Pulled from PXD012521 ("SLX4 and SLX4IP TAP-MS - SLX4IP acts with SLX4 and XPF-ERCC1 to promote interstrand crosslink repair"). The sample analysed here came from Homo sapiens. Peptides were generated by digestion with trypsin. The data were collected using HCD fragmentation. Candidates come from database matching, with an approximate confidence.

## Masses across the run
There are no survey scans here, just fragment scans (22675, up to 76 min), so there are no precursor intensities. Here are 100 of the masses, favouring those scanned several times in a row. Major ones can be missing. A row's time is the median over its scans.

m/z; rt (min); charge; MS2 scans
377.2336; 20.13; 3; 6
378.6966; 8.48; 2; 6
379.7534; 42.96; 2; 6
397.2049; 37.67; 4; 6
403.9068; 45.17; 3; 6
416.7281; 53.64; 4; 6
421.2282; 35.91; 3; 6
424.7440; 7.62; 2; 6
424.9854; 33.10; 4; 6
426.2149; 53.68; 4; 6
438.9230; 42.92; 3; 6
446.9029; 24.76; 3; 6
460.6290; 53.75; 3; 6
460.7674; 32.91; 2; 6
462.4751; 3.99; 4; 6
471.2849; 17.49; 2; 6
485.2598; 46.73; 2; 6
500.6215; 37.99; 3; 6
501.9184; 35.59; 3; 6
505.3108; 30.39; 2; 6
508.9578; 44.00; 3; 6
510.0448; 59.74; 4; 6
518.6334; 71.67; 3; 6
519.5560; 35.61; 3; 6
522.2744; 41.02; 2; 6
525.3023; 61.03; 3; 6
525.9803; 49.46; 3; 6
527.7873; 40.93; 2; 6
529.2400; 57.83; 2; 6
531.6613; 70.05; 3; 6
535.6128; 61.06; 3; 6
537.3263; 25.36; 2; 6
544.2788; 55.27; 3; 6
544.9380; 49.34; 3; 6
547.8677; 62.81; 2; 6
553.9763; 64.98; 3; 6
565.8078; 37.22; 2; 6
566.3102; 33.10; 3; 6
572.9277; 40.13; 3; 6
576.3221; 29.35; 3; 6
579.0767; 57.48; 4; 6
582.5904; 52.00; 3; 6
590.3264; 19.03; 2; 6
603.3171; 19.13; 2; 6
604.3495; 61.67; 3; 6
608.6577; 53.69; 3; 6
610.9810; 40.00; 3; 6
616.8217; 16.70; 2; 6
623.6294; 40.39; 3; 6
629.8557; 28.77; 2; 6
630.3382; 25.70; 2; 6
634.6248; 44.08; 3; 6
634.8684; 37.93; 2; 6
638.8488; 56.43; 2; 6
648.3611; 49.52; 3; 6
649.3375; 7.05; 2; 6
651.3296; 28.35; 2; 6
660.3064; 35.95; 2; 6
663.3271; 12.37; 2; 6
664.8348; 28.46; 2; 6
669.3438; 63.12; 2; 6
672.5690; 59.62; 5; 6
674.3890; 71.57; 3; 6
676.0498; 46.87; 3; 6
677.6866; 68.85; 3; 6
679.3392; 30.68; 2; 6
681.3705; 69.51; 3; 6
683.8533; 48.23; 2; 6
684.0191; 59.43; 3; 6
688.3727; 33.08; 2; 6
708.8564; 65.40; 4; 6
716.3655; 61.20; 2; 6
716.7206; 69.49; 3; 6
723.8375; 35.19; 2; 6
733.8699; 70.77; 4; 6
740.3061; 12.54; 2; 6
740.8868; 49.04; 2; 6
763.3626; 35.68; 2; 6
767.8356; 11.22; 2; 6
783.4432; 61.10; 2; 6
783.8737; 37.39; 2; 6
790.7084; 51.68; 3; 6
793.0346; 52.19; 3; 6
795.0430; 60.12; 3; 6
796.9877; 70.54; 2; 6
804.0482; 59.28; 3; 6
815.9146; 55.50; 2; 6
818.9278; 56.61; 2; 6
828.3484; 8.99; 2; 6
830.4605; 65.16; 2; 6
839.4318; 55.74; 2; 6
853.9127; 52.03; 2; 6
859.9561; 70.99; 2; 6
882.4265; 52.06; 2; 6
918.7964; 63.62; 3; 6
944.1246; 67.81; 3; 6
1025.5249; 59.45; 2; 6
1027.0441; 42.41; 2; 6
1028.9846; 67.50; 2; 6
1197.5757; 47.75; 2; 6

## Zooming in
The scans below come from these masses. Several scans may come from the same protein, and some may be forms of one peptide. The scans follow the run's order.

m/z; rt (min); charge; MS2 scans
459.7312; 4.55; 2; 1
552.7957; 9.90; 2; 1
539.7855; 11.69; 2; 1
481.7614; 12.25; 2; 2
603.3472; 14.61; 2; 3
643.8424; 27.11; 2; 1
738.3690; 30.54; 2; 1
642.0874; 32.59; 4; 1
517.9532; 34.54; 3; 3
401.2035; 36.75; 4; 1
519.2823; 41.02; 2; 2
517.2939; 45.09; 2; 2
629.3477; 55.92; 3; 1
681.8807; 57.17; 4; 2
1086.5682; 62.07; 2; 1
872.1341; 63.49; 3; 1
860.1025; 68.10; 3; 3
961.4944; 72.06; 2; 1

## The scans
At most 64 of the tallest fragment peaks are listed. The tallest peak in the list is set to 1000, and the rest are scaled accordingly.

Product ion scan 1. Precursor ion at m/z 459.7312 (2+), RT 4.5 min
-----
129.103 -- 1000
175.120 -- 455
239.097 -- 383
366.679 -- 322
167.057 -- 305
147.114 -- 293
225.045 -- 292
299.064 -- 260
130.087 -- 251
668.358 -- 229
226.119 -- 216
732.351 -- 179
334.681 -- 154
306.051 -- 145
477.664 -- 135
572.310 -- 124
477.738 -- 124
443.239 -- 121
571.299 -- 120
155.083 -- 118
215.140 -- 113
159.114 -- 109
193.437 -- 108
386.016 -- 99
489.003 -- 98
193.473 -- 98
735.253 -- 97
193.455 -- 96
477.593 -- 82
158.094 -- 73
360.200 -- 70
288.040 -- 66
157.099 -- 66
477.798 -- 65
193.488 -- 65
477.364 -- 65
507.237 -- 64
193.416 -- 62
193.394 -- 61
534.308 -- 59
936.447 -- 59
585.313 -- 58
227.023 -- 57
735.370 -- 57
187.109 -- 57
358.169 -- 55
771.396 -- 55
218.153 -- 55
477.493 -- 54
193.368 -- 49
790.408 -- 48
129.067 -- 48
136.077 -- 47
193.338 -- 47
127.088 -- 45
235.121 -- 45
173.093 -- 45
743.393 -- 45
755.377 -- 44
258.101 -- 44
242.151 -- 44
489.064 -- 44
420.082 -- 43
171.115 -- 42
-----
Explained peaks:
| m/z | ion |
|---|---|
| 175.120 | y1 |
| 360.200 | y3 |
| 507.237 | y4 |
| 732.351 | y6 |
| 366.679 | y6(2+) |
| 187.109 | b2 |
| 158.094 | y1-NH3 |
| 443.239 | y4-CH4SO |
| 571.299 | y5-CH4SO |
| 334.681 | y6-CH4SO(2+) |
| 358.169 | y6-NH3(2+) |
| 159.114 | a2 |
Proposed peptides: {"VSPQM(+15.99)ANR": "almost certain"}
Source protein: RNA 3'-terminal phosphate cyclase-like protein (RCL1, Q9Y2P8)

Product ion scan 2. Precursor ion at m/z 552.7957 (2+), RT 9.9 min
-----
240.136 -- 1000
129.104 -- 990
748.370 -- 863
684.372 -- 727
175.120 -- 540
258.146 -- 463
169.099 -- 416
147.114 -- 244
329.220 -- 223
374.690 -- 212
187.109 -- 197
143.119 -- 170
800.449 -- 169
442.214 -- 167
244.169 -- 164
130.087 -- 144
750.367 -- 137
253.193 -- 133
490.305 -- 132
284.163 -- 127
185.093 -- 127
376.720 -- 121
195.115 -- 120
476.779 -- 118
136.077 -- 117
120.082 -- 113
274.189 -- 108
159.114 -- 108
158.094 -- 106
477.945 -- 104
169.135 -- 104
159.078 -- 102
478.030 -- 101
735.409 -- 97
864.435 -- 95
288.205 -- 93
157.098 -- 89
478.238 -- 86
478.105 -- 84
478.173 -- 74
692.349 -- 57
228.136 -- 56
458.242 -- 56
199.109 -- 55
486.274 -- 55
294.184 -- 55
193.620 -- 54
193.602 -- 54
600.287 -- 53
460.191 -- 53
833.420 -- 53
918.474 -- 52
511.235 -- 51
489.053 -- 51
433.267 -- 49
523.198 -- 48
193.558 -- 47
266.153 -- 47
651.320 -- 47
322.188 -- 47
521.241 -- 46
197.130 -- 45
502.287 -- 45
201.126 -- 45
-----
Explained peaks:
| m/z | ion |
|---|---|
| 147.114 | y1 |
| 651.320 | y6 |
| 748.370 | y7 |
| 374.690 | y7(2+) |
| 918.474 | y9 |
| 187.109 | b2 |
| 258.146 | b3 |
| 129.104 | y1-H2O |
| 130.087 | y1-NH3 |
| 201.126 | y2-NH3 |
| 684.372 | y7-CH4SO |
| 169.099 | b2-H2O |
| 240.136 | b3-H2O |
| 159.114 | a2 |
| 460.191 | int(PTNM(+15.99)) |
Proposed peptides: {"VSAVPTNM(+15.99)AAK": "almost certain"}
Source protein: Zinc finger RNA-binding protein (ZFR, Q96KR1)

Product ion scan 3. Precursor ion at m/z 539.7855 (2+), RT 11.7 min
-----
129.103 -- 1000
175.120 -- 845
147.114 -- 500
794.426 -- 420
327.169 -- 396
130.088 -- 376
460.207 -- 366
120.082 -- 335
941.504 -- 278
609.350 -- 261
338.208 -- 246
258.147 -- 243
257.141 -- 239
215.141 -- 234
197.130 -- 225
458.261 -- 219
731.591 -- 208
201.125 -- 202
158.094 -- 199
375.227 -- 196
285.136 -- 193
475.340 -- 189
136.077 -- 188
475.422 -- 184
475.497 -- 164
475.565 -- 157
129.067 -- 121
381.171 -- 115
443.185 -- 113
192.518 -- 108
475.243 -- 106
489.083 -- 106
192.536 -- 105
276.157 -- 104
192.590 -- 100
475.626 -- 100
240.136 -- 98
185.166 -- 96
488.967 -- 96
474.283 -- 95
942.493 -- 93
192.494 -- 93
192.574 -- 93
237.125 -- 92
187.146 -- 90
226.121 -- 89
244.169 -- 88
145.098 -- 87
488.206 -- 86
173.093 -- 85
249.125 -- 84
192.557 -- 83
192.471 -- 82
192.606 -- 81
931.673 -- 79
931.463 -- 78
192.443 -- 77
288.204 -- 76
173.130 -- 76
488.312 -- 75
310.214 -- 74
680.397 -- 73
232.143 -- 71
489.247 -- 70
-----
Explained peaks:
| m/z | ion |
|---|---|
| 175.120 | y1 |
| 288.204 | y2 |
| 609.350 | y5 |
| 680.397 | y6 |
| 794.426 | y7 |
| 941.504 | y8 |
| 285.136 | b2 |
| 158.094 | y1-NH3 |
| 381.171 | b3-H2O |
| 257.141 | a2 |
| 120.082 | F immonium |
Proposed peptides: {"HFNAPSHIR": "almost certain"}
Source protein: Large ribosomal subunit protein uL24 (RPL26, P61254)

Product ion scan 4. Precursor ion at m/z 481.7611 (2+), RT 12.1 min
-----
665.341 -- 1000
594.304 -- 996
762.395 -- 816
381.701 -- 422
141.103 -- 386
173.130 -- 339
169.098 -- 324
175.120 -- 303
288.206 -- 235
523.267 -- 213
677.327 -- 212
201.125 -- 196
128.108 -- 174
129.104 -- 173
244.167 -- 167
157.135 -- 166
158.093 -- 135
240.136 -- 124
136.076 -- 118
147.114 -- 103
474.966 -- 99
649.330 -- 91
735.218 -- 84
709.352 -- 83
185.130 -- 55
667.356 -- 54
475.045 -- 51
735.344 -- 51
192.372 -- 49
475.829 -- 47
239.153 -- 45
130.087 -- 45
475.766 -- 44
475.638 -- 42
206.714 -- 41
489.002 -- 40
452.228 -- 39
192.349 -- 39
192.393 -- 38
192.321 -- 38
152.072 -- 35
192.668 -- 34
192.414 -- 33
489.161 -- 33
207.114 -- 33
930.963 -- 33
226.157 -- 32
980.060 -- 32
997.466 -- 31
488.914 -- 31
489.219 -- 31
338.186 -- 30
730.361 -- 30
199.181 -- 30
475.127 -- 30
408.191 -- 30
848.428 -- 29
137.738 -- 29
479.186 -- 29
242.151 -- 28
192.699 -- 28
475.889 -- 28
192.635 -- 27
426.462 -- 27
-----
Explained peaks:
| m/z | ion |
|---|---|
| 175.120 | y1 |
| 338.186 | y2 |
| 452.228 | y3 |
| 523.267 | y4 |
| 594.304 | y5 |
| 665.341 | y6 |
| 762.395 | y7 |
| 381.701 | y7(2+) |
| 201.125 | b2 |
| 158.093 | y1-NH3 |
| 173.130 | a2 |
| 141.103 | int(PA-CO) |
| 169.098 | int(PA) |
| 240.136 | int(PAA) |
| 136.076 | Y immonium |
Proposed peptides: {"VTPAAANYR": "almost certain"}
Source protein: TRAF-type zinc finger domain-containing protein 1 (TRAFD1, O14545)

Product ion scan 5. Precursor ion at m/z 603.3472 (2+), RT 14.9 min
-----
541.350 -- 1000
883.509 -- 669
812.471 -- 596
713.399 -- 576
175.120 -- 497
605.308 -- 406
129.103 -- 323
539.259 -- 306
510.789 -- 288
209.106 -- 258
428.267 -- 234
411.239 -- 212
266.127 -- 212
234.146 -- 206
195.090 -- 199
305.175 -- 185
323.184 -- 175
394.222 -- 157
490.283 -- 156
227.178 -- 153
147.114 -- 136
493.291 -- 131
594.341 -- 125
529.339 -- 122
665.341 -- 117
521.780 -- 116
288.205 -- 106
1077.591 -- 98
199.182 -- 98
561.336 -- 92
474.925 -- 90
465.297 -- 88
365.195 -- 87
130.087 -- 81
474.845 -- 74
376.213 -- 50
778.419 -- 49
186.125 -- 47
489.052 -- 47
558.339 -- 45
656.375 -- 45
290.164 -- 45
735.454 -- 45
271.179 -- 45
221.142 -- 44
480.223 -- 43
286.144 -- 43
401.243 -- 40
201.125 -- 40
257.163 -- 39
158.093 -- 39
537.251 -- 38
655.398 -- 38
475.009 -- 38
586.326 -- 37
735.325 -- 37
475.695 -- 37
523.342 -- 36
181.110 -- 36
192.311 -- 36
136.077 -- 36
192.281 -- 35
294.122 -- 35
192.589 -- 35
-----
Explained peaks:
| m/z | ion |
|---|---|
| 175.120 | y1 |
| 428.267 | y4 |
| 541.350 | y5 |
| 656.375 | y6 |
| 713.399 | y7 |
| 812.471 | y8 |
| 883.509 | y9 |
| 510.789 | y10(2+) |
| 1077.591 | y11 |
| 186.125 | b2 |
| 323.184 | b3 |
| 394.222 | b4 |
| 493.291 | b5 |
| 665.341 | b7 |
| 778.419 | b8 |
| 158.093 | y1-NH3 |
| 257.163 | y2-NH3 |
| 411.239 | y4-NH3 |
| 305.175 | b3-H2O |
| 376.213 | b4-H2O |
| 465.297 | a5 |
| 594.341 | precursor-H2O(2+) |
| 181.110 | int(HA-CO) |
| 195.090 | int(GH) |
| 209.106 | int(HA) |
| 266.127 | int(GHA) |
| 286.144 | int(GDI) |
| 365.195 | int(GHAV) |
Proposed peptides: {"KGHAVGDIPGVR": "almost certain"}
Source protein: Small ribosomal subunit protein uS12 (RPS23, P62266)

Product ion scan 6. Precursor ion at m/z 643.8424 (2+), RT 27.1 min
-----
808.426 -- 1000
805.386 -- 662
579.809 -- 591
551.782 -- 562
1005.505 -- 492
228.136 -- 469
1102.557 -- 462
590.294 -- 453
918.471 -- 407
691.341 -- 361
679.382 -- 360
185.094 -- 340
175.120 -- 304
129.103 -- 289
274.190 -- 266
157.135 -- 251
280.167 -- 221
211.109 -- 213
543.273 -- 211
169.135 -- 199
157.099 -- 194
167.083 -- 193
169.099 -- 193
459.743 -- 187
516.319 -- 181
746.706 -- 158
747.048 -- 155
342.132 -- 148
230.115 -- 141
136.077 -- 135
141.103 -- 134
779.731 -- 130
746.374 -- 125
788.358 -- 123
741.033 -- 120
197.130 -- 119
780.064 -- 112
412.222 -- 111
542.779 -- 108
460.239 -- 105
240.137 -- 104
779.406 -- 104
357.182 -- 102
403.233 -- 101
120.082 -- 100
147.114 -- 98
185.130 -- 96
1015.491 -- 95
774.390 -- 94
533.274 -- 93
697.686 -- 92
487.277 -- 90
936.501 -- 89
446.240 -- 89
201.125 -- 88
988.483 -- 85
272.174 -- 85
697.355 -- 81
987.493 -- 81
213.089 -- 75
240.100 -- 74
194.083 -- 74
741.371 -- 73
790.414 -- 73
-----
Explained peaks:
| m/z | ion |
|---|---|
| 175.120 | y1 |
| 272.174 | y2 |
| 446.240 | y4 |
| 533.274 | y5 |
| 590.294 | y6 |
| 691.341 | y7 |
| 805.386 | y8 |
| 918.471 | y9 |
| 459.743 | y9(2+) |
| 1005.505 | y10 |
| 1102.557 | y11 |
| 551.782 | y11(2+) |
| 185.130 | b2 |
| 788.358 | y8-NH3 |
| 987.493 | y10-H2O |
| 988.483 | y10-NH3 |
| 542.779 | y11-H2O(2+) |
| 543.273 | y11-NH3(2+) |
| 679.382 | b7-H2O |
| 157.135 | a2 |
| 157.099 | int(PS-CO) |
| 167.083 | int(PS-H2O) |
| 185.094 | int(PS) |
| 201.125 | int(SL) |
| 228.136 | int(LN) |
| 412.222 | int(PSLN) |
Proposed peptides: {"ALPSLNTGSSSPR": "almost certain"}
Source protein: TRAF-type zinc finger domain-containing protein 1 (TRAFD1, O14545)

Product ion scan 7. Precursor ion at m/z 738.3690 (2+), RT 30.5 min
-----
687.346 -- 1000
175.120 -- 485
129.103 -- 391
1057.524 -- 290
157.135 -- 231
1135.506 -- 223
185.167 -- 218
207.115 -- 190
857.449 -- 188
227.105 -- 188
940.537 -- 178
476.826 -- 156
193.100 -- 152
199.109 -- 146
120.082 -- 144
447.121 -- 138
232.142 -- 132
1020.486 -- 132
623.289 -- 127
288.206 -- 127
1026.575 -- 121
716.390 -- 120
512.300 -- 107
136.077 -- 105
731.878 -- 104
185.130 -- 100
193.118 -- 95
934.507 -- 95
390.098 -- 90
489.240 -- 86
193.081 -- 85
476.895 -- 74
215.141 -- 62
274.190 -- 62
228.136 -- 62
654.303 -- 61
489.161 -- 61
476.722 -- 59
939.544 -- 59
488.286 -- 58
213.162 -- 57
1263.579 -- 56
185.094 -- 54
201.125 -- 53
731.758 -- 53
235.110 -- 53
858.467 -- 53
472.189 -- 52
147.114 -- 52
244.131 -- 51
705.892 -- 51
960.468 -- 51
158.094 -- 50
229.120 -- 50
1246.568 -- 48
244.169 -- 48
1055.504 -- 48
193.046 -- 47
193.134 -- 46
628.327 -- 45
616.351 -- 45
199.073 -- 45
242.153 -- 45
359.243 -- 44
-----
Explained peaks:
| m/z | ion |
|---|---|
| 175.120 | y1 |
| 232.142 | y2 |
| 489.240 | y5 |
| 687.346 | y7 |
| 857.449 | y9 |
| 1020.486 | y10 |
| 1135.506 | y11 |
| 1263.579 | y12 |
| 213.162 | b2 |
| 158.094 | y1-NH3 |
| 623.289 | y12-H2O(2+) |
| 185.167 | a2 |
Proposed peptides: {"VLQDM(+31.99)GLPTGAEGR": "highly likely"}
Source protein: Interleukin enhancer-binding factor 3 (ILF3, Q12906)

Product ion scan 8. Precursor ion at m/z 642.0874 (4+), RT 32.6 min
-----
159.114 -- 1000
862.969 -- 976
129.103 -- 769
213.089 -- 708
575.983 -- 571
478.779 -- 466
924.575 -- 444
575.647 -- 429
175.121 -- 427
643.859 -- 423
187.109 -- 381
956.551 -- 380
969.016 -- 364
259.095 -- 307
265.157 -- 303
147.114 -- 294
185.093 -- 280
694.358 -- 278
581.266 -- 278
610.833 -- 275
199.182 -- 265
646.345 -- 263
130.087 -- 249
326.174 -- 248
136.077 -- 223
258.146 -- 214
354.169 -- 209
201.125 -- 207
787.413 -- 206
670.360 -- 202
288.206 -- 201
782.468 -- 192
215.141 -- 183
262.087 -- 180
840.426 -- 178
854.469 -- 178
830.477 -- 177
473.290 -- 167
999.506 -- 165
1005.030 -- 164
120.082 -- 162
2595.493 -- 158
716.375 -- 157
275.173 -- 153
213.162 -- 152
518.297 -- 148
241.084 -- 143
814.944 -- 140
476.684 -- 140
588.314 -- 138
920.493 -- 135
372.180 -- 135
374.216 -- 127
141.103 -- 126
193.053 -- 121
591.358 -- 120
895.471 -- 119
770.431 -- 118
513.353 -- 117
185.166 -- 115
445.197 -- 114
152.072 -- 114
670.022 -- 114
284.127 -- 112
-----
Explained peaks:
| m/z | ion |
|---|---|
| 147.114 | y1 |
| 830.477 | y8 |
| 862.969 | y16(2+) |
| 575.647 | y16(3+) |
| 920.493 | y17(2+) |
| 969.016 | y18(2+) |
| 646.345 | y18(3+) |
| 670.022 | y19(3+) |
| 187.109 | b2 |
| 445.197 | b4 |
| 129.103 | y1-H2O |
| 130.087 | y1-NH3 |
| 159.114 | a2 |
| 284.127 | int(APD) |
| 354.169 | int(EEI-H2O) |
| 372.180 | int(EEI) |
| 575.983 | y16(3+) iso1 |
| 670.360 | y19(3+) iso1 |
Proposed peptides: {"SVEEIAPDPSEAKRPEPPSTSTLK": "highly likely"}
Source protein: E3 ubiquitin-protein ligase RAD18 (RAD18, Q9NS91)

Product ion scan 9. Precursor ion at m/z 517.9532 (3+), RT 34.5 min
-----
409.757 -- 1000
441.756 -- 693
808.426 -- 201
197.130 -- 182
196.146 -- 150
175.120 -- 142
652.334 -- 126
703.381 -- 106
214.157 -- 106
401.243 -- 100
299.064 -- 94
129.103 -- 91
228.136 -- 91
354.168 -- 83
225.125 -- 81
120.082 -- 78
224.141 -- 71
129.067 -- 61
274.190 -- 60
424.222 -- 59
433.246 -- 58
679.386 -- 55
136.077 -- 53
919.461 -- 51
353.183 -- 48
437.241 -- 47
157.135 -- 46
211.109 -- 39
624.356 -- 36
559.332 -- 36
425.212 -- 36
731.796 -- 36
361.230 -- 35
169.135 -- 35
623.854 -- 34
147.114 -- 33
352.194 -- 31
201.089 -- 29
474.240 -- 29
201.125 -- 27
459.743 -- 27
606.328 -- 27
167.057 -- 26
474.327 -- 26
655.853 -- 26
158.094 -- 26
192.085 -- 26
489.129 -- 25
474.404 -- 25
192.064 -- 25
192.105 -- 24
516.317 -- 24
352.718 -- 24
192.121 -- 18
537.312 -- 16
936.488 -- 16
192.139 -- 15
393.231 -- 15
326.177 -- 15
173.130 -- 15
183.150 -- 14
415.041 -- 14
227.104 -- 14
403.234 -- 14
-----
Explained peaks:
| m/z | ion |
|---|---|
| 175.120 | y1 |
| 393.231 | y6(2+) |
| 441.756 | y7(2+) |
| 655.853 | y11(2+) |
| 158.094 | y1-NH3 |
| 361.230 | y6-CH4SO(2+) |
| 433.246 | y7-NH3(2+) |
| 703.381 | y12-H2O(2+) |
| 224.141 | b2-H2O |
| 225.125 | b2-NH3 |
| 353.183 | b3-H2O |
| 354.168 | b3-NH3 |
| 424.222 | b4-H2O |
| 537.312 | b5-H2O |
| 652.334 | b6-H2O |
| 214.157 | a2 |
Proposed peptides: {"QIEALDPPM(+15.99)RLPR": "highly likely"}
Source protein: TRAF-type zinc finger domain-containing protein 1 (TRAFD1, O14545)

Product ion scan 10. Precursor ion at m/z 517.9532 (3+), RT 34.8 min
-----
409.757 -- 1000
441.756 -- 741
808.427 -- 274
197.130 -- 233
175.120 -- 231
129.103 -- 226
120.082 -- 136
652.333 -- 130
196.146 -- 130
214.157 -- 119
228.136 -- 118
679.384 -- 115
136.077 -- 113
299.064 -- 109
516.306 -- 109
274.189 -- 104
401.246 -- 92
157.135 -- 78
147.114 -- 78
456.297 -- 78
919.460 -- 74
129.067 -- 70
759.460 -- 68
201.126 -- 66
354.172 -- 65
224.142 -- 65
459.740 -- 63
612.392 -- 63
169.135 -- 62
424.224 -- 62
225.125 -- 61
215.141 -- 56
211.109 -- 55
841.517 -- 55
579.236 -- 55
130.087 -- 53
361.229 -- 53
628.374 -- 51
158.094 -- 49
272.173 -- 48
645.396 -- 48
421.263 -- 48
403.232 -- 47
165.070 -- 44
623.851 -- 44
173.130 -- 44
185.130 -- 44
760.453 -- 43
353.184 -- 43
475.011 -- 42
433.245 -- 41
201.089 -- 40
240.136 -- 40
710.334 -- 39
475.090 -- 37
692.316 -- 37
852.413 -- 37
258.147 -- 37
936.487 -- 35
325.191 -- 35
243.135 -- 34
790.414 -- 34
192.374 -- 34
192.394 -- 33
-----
Explained peaks:
| m/z | ion |
|---|---|
| 175.120 | y1 |
| 272.173 | y2 |
| 441.756 | y7(2+) |
| 158.094 | y1-NH3 |
| 433.245 | y7-NH3(2+) |
| 224.142 | b2-H2O |
| 225.125 | b2-NH3 |
| 353.184 | b3-H2O |
| 354.172 | b3-NH3 |
| 424.224 | b4-H2O |
| 652.333 | b6-H2O |
| 214.157 | a2 |
Proposed peptides: {"QIEALDPPM(+15.99)RLPR": "highly likely"}
Source protein: TRAF-type zinc finger domain-containing protein 1 (TRAFD1, O14545)

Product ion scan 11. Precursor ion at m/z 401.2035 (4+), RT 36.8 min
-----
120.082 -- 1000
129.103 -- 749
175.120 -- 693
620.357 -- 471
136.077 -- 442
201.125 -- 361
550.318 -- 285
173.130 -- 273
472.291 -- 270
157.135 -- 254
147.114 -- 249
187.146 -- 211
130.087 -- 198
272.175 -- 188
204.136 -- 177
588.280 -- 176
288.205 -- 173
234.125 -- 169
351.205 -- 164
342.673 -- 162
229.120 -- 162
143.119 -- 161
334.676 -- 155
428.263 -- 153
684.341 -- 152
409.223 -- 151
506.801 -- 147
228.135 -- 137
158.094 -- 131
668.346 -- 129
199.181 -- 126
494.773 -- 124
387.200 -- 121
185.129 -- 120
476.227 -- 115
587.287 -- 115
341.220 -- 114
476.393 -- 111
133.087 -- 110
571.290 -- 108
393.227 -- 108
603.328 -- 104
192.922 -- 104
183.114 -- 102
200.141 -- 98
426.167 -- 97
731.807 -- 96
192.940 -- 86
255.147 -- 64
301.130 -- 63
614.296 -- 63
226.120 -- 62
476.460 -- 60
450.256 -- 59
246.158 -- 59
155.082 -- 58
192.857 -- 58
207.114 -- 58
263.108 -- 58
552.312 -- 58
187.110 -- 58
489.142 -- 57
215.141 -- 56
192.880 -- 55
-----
Explained peaks:
| m/z | ion |
|---|---|
| 147.114 | y1 |
| 204.136 | y2 |
| 351.205 | y3 |
| 571.290 | y5 |
| 684.341 | y6 |
| 342.673 | y6(2+) |
| 614.296 | y10(2+) |
| 228.135 | b2 |
| 129.103 | y1-H2O |
| 130.087 | y1-NH3 |
| 187.110 | y2-NH3 |
| 200.141 | a2 |
| 120.082 | F immonium |
| 136.077 | Y immonium |
Proposed peptides: {"INFDKYHP(+15.99)GYFGK": "more likely than not"}
Source protein: Large ribosomal subunit protein uL15 (RPL27A, P46776), if the peptide is right

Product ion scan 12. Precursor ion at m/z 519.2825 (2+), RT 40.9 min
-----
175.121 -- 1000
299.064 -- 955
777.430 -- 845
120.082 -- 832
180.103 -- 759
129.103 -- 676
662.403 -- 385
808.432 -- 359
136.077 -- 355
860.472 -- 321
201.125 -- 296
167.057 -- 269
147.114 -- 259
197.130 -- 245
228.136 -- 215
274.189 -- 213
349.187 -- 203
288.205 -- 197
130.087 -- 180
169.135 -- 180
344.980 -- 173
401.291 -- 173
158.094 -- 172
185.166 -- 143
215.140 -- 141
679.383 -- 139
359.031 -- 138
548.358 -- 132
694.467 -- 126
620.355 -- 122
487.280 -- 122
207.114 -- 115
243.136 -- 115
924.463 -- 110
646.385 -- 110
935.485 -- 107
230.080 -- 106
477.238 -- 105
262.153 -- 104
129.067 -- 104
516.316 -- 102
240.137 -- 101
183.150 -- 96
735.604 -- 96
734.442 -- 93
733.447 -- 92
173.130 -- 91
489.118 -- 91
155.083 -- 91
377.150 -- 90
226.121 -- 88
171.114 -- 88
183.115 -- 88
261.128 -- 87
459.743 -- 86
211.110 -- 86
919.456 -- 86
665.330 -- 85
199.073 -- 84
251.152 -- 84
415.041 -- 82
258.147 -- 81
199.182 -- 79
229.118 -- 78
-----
Explained peaks:
| m/z | ion |
|---|---|
| 175.121 | y1 |
| 288.205 | y2 |
| 401.291 | y3 |
| 548.358 | y4 |
| 662.403 | y5 |
| 777.430 | y6 |
| 924.463 | y7 |
| 261.128 | b2 |
| 158.094 | y1-NH3 |
| 860.472 | y7-CH4SO |
| 197.130 | b2-CH4SO |
| 487.280 | precursor-CH4SO(2+) |
| 377.150 | int(DNF) |
| 120.082 | F immonium |
Proposed peptides: {"LM(+15.99)DNFLIR": "almost certain"}
Source protein: E3 ubiquitin-protein ligase RAD18 (RAD18, Q9NS91)

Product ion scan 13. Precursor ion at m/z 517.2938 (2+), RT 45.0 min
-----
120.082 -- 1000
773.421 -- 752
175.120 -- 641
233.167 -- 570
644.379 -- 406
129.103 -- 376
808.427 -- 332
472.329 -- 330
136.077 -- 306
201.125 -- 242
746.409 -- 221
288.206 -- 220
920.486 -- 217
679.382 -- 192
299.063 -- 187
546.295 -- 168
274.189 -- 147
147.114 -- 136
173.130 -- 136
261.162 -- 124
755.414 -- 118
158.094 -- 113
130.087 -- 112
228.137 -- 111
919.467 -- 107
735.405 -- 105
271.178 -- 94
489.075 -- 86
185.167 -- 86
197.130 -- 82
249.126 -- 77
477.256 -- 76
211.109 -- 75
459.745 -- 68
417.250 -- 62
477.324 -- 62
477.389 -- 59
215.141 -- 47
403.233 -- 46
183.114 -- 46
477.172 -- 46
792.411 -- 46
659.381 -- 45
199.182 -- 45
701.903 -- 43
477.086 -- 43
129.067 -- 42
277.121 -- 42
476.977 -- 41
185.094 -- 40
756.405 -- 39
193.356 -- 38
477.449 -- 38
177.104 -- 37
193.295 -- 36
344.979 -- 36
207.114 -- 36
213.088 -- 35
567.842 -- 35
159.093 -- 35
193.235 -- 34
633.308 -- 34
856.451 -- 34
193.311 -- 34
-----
Explained peaks:
| m/z | ion |
|---|---|
| 147.114 | y1 |
| 417.250 | y3 |
| 546.295 | y4 |
| 659.381 | y5 |
| 746.409 | y6 |
| 920.486 | y8 |
| 201.125 | b2 |
| 773.421 | b7 |
| 129.103 | y1-H2O |
| 130.087 | y1-NH3 |
| 183.114 | b2-H2O |
| 755.414 | b7-H2O |
| 173.130 | a2 |
Proposed peptides: {"LSSSLERNK": "almost certain"}
Source protein: Msx2-interacting protein (SPEN, Q96T58)

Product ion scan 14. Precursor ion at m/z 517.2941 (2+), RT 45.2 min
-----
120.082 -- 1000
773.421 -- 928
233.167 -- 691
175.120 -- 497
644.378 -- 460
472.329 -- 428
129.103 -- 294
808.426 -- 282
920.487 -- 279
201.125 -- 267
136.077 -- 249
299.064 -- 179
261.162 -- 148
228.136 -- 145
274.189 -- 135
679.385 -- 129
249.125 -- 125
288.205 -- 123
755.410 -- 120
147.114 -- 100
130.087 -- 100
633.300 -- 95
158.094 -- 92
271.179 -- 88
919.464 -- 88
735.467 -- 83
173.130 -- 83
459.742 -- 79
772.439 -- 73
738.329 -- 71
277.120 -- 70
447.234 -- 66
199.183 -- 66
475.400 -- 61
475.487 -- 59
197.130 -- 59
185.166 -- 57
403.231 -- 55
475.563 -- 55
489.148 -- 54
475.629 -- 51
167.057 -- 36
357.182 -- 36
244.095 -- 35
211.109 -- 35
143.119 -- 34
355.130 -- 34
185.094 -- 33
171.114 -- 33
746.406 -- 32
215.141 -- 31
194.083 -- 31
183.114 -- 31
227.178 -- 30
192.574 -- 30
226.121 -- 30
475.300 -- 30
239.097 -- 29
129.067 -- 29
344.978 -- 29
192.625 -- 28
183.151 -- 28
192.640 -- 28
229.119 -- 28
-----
Same precursor as scan 13 and at about the same time. The peaks in common include scan 13's b2, b7, y1 and y8.
Explained peaks:
| m/z | ion |
|---|---|
| 147.114 | y1 |
| 920.487 | y8 |
| 201.125 | b2 |
| 773.421 | b7 |
| 129.103 | y1-H2O |
| 130.087 | y1-NH3 |
| 183.114 | b2-H2O |
| 357.182 | b4-H2O |
| 755.410 | b7-H2O |
| 173.130 | a2 |
Proposed peptides: {"LSSSLERNK": "more likely than not"}
Source protein: Msx2-interacting protein (SPEN, Q96T58), if the peptide is right

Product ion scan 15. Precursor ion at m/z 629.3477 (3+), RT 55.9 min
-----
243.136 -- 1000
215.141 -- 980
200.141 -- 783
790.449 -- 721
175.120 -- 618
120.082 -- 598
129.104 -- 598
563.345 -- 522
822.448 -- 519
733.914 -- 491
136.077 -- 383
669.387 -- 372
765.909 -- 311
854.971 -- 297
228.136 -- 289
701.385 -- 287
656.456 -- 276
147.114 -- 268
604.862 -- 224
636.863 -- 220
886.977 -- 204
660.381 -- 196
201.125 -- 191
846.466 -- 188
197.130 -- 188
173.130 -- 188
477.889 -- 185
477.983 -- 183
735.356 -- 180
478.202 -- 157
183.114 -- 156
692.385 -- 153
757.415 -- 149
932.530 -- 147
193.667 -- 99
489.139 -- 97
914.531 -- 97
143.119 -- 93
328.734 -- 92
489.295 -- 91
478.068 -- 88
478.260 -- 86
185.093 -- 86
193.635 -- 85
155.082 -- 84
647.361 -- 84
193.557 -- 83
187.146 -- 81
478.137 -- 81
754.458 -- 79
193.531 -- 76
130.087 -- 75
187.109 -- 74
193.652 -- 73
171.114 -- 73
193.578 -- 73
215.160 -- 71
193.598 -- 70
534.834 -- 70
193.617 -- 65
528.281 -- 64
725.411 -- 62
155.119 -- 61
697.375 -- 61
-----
Explained peaks:
| m/z | ion |
|---|---|
| 175.120 | y1 |
| 656.456 | y5 |
| 328.734 | y5(2+) |
| 534.834 | y9(2+) |
| 563.345 | y10(2+) |
| 636.863 | y11(2+) |
| 701.385 | y12(2+) |
| 765.909 | y13(2+) |
| 822.448 | y14(2+) |
| 886.977 | y15(2+) |
| 243.136 | b2 |
| 754.458 | y6-NH3 |
| 604.862 | y11-CH4SO(2+) |
| 669.387 | y12-CH4SO(2+) |
| 692.385 | y12-H2O(2+) |
| 790.449 | y14-CH4SO(2+) |
| 854.971 | y15-CH4SO(2+) |
| 215.141 | a2 |
Proposed peptides: {"IELEEM(+15.99)GPSLDLVLRR": "almost certain"}
Source protein: Ribosome production factor 2 homolog (RPF2, Q9H7B2)

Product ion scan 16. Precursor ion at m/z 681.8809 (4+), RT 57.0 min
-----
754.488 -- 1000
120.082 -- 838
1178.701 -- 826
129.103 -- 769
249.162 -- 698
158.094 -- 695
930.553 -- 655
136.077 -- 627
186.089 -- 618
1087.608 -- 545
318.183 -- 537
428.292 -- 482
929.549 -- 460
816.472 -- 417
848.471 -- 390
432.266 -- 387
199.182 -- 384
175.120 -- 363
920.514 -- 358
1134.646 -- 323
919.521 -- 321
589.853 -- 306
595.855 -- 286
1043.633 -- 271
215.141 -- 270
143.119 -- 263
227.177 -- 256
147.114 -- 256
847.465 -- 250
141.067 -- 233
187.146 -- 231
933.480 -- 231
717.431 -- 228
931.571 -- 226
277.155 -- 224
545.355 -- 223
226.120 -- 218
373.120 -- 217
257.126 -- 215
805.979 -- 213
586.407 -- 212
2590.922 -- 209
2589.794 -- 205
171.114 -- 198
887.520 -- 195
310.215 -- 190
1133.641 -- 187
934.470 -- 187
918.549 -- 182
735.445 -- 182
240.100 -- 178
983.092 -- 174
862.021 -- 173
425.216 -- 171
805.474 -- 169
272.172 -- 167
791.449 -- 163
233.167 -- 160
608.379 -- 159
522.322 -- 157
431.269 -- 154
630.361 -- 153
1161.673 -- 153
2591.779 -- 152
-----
Explained peaks:
| m/z | ion |
|---|---|
| 147.114 | y1 |
| 428.292 | y4 |
| 754.488 | y7 |
| 1178.701 | y11 |
| 589.853 | y11(2+) |
| 805.474 | y15(2+) |
| 862.021 | y16(2+) |
| 983.092 | y18(2+) |
| 186.089 | b2 |
| 257.126 | b3 |
| 129.103 | y1-H2O |
| 1161.673 | y11-NH3 |
| 240.100 | b3-NH3 |
| 158.094 | a2 |
| 425.216 | int(PQAQ) |
| 432.266 | int(GFKV) |
| 608.379 | int(PTKPAL) |
| 120.082 | F immonium |
| 805.979 | y15(2+) iso1 |
Proposed peptides: {"NAAENM(+15.99)LEILGFKVPQAQPTKPALK": "highly likely"}
Source protein: Double-stranded RNA-binding protein Staufen homolog 1 (STAU1, O95793)
Probable second peptide in the scan: GLFIIDDKGILR [z=2] - b2 171.114, y1 175.120, b3 318.183, b4 431.269, y5 586.407, y8 929.549

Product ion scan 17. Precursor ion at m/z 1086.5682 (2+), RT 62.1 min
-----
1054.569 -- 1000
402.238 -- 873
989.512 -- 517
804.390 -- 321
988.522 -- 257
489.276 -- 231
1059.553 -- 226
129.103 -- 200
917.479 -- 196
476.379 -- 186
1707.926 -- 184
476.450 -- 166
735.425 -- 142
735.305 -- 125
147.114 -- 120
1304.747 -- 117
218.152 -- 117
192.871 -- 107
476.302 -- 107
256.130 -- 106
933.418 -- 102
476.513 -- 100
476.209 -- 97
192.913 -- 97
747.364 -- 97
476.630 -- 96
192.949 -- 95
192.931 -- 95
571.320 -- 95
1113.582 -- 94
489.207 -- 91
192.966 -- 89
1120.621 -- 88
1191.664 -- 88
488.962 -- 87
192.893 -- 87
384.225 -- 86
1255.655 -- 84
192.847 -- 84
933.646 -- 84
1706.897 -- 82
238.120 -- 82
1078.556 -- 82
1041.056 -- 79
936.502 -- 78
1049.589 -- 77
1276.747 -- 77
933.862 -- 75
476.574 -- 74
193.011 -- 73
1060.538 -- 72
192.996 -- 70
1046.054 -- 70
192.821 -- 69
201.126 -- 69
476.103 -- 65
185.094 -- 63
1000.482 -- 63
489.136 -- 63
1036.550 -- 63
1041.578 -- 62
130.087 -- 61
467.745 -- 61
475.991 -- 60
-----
Explained peaks:
| m/z | ion |
|---|---|
| 147.114 | y1 |
| 218.152 | y2 |
| 402.238 | y4 |
| 489.276 | y5 |
| 747.364 | y8 |
| 804.390 | y9 |
| 917.479 | y10 |
| 988.522 | y11 |
| 1059.553 | y12 |
| 1000.482 | b8 |
| 1113.582 | b9 |
| 1255.655 | b11 |
| 129.103 | y1-H2O |
| 130.087 | y1-NH3 |
| 201.126 | y2-NH3 |
| 384.225 | y4-H2O |
| 936.502 | b8-CH4SO |
| 1049.589 | b9-CH4SO |
| 1120.621 | b10-CH4SO |
| 1191.664 | b11-CH4SO |
| 1304.747 | b12-CH4SO |
| 1706.897 | b17-CH4SO |
| 1054.569 | precursor-CH4SO(2+) |
| 238.120 | int(PSA-H2O) |
| 256.130 | int(PSA) |
Proposed peptides: {"M(+15.99)RYVASYLLAALGGNSSPSAK": "almost certain"}
Source protein: Large ribosomal subunit protein P2 (RPLP2, P05387)

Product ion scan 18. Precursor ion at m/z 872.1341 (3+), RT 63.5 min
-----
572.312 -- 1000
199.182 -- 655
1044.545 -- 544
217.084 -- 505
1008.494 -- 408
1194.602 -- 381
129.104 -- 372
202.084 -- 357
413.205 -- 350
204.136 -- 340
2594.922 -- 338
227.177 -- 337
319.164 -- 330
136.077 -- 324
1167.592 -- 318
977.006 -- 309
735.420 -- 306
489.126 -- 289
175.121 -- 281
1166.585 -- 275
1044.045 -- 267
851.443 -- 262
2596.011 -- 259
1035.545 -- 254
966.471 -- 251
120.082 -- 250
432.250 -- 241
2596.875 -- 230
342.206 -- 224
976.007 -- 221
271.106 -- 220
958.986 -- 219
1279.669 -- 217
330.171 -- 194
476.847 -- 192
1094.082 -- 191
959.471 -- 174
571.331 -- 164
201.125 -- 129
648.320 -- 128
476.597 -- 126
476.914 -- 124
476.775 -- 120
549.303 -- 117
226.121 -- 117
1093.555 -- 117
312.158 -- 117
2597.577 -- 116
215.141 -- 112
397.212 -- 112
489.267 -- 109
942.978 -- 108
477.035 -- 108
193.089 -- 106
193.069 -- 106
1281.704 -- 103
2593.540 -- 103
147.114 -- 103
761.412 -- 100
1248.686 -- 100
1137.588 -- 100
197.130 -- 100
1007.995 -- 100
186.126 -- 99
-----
Explained peaks:
| m/z | ion |
|---|---|
| 147.114 | y1 |
| 204.136 | y2 |
| 319.164 | y3 |
| 432.250 | y4 |
| 648.320 | y6 |
| 761.412 | y7 |
| 958.986 | y17(2+) |
| 1044.045 | y19(2+) |
| 1194.602 | y22(2+) |
| 227.177 | b2 |
| 342.206 | b3 |
| 129.104 | y1-H2O |
| 186.126 | y2-H2O |
| 199.182 | a2 |
| 312.158 | int(ISE-H2O) |
| 330.171 | int(ISE) |
| 1044.545 | y19(2+) iso1 |
Proposed peptides: {"ILDSVGIEADDDRLNKVISELN(+0.98)GK": "highly likely"}
Source protein: Large ribosomal subunit protein P2 (RPLP2, P05387)

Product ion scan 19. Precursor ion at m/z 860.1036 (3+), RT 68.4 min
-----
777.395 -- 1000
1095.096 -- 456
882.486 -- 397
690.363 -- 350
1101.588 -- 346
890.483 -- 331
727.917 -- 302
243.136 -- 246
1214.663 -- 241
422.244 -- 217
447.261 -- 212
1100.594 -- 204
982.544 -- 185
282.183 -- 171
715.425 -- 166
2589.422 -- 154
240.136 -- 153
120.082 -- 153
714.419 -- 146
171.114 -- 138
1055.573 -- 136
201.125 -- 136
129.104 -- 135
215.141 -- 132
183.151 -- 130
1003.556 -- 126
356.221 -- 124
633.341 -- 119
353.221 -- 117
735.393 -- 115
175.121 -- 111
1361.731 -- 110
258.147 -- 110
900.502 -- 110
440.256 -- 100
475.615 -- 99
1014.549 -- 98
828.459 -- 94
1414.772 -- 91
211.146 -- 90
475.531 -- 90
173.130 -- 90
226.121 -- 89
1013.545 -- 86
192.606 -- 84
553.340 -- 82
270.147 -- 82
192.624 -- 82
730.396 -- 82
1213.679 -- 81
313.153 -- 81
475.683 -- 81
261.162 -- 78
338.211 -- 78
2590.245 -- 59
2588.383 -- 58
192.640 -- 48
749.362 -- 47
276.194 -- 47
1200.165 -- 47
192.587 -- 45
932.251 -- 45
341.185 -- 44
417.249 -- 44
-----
Explained peaks: no ion series assigned
Proposed peptides: none found

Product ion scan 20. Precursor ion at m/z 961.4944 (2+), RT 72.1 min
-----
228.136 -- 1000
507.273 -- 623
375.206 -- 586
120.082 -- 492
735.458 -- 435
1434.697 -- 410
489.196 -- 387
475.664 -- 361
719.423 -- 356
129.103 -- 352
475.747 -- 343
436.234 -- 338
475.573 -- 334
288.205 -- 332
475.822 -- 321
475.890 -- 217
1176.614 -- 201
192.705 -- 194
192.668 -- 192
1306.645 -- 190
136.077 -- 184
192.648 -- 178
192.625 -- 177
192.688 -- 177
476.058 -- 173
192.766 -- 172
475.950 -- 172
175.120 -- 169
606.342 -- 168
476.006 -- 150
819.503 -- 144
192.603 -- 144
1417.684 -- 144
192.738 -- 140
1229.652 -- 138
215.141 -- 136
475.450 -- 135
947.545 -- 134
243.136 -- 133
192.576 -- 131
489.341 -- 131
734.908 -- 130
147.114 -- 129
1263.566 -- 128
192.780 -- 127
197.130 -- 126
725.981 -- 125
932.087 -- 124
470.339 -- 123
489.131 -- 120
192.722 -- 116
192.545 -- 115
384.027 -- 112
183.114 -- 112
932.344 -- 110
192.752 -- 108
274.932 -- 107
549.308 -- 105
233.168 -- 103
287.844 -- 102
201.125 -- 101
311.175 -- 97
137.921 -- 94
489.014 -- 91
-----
Explained peaks:
| m/z | ion |
|---|---|
| 175.120 | y1 |
| 436.234 | y4 |
| 507.273 | y5 |
| 606.342 | y6 |
| 719.423 | y7 |
| 947.545 | y9 |
| 1176.614 | y11 |
| 1434.697 | y13 |
| 228.136 | b2 |
| 375.206 | b3 |
| 1417.684 | y13-NH3 |
| 120.082 | F immonium |
Proposed peptides: {"LNFIEENDEVLVAGFGR": "almost certain"}
Source protein: Small ribosomal subunit protein uS12 (RPS23, P62266)

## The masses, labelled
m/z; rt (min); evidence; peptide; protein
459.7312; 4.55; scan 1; VSPQM(+15.99)ANR; RCL1
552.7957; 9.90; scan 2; VSAVPTNM(+15.99)AAK; ZFR
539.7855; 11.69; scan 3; HFNAPSHIR; RPL26
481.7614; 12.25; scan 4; VTPAAANYR; TRAFD1
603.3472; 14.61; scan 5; KGHAVGDIPGVR; RPS23
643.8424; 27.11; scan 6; ALPSLNTGSSSPR; TRAFD1
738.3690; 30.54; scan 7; VLQDM(+31.99)GLPTGAEGR; ILF3
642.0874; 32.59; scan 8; SVEEIAPDPSEAKRPEPPSTSTLK; RAD18
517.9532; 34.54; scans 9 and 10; QIEALDPPM(+15.99)RLPR; TRAFD1
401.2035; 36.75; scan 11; INFDKYHP(+15.99)GYFGK (uncertain); RPL27A, if the peptide is right
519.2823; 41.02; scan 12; LM(+15.99)DNFLIR; RAD18
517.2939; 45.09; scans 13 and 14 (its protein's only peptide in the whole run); LSSSLERNK; SPEN (rests on one peptide)
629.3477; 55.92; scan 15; IELEEM(+15.99)GPSLDLVLRR; RPF2
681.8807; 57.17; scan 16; NAAENM(+15.99)LEILGFKVPQAQPTKPALK; STAU1
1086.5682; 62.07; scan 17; M(+15.99)RYVASYLLAALGGNSSPSAK; RPLP2
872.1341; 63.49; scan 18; ILDSVGIEADDDRLNKVISELN(+0.98)GK; RPLP2
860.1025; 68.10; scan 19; not assigned; -
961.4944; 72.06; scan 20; LNFIEENDEVLVAGFGR; RPS23

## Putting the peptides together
- Scans 4, 6, 9 and 10: 3 peptides of TRAF-type zinc finger domain-containing protein 1 (TRAFD1, O14545). These scans cover residues 171-183, 317-329 and 551-559 of its 582 residues.
- Scans 5 and 20: 2 peptides of Small ribosomal subunit protein uS12 (RPS23, P62266). These scans cover residues 91-119 of its 143 residues.
- Scans 8 and 12: 2 peptides of E3 ubiquitin-protein ligase RAD18 (RAD18, Q9NS91). These scans cover residues 132-139 and 174-197 of its 495 residues.
- Scans 17 and 18: 2 peptides of Large ribosomal subunit protein P2 (RPLP2, P05387). These scans cover residues 1-21 and 26-49 of its 115 residues.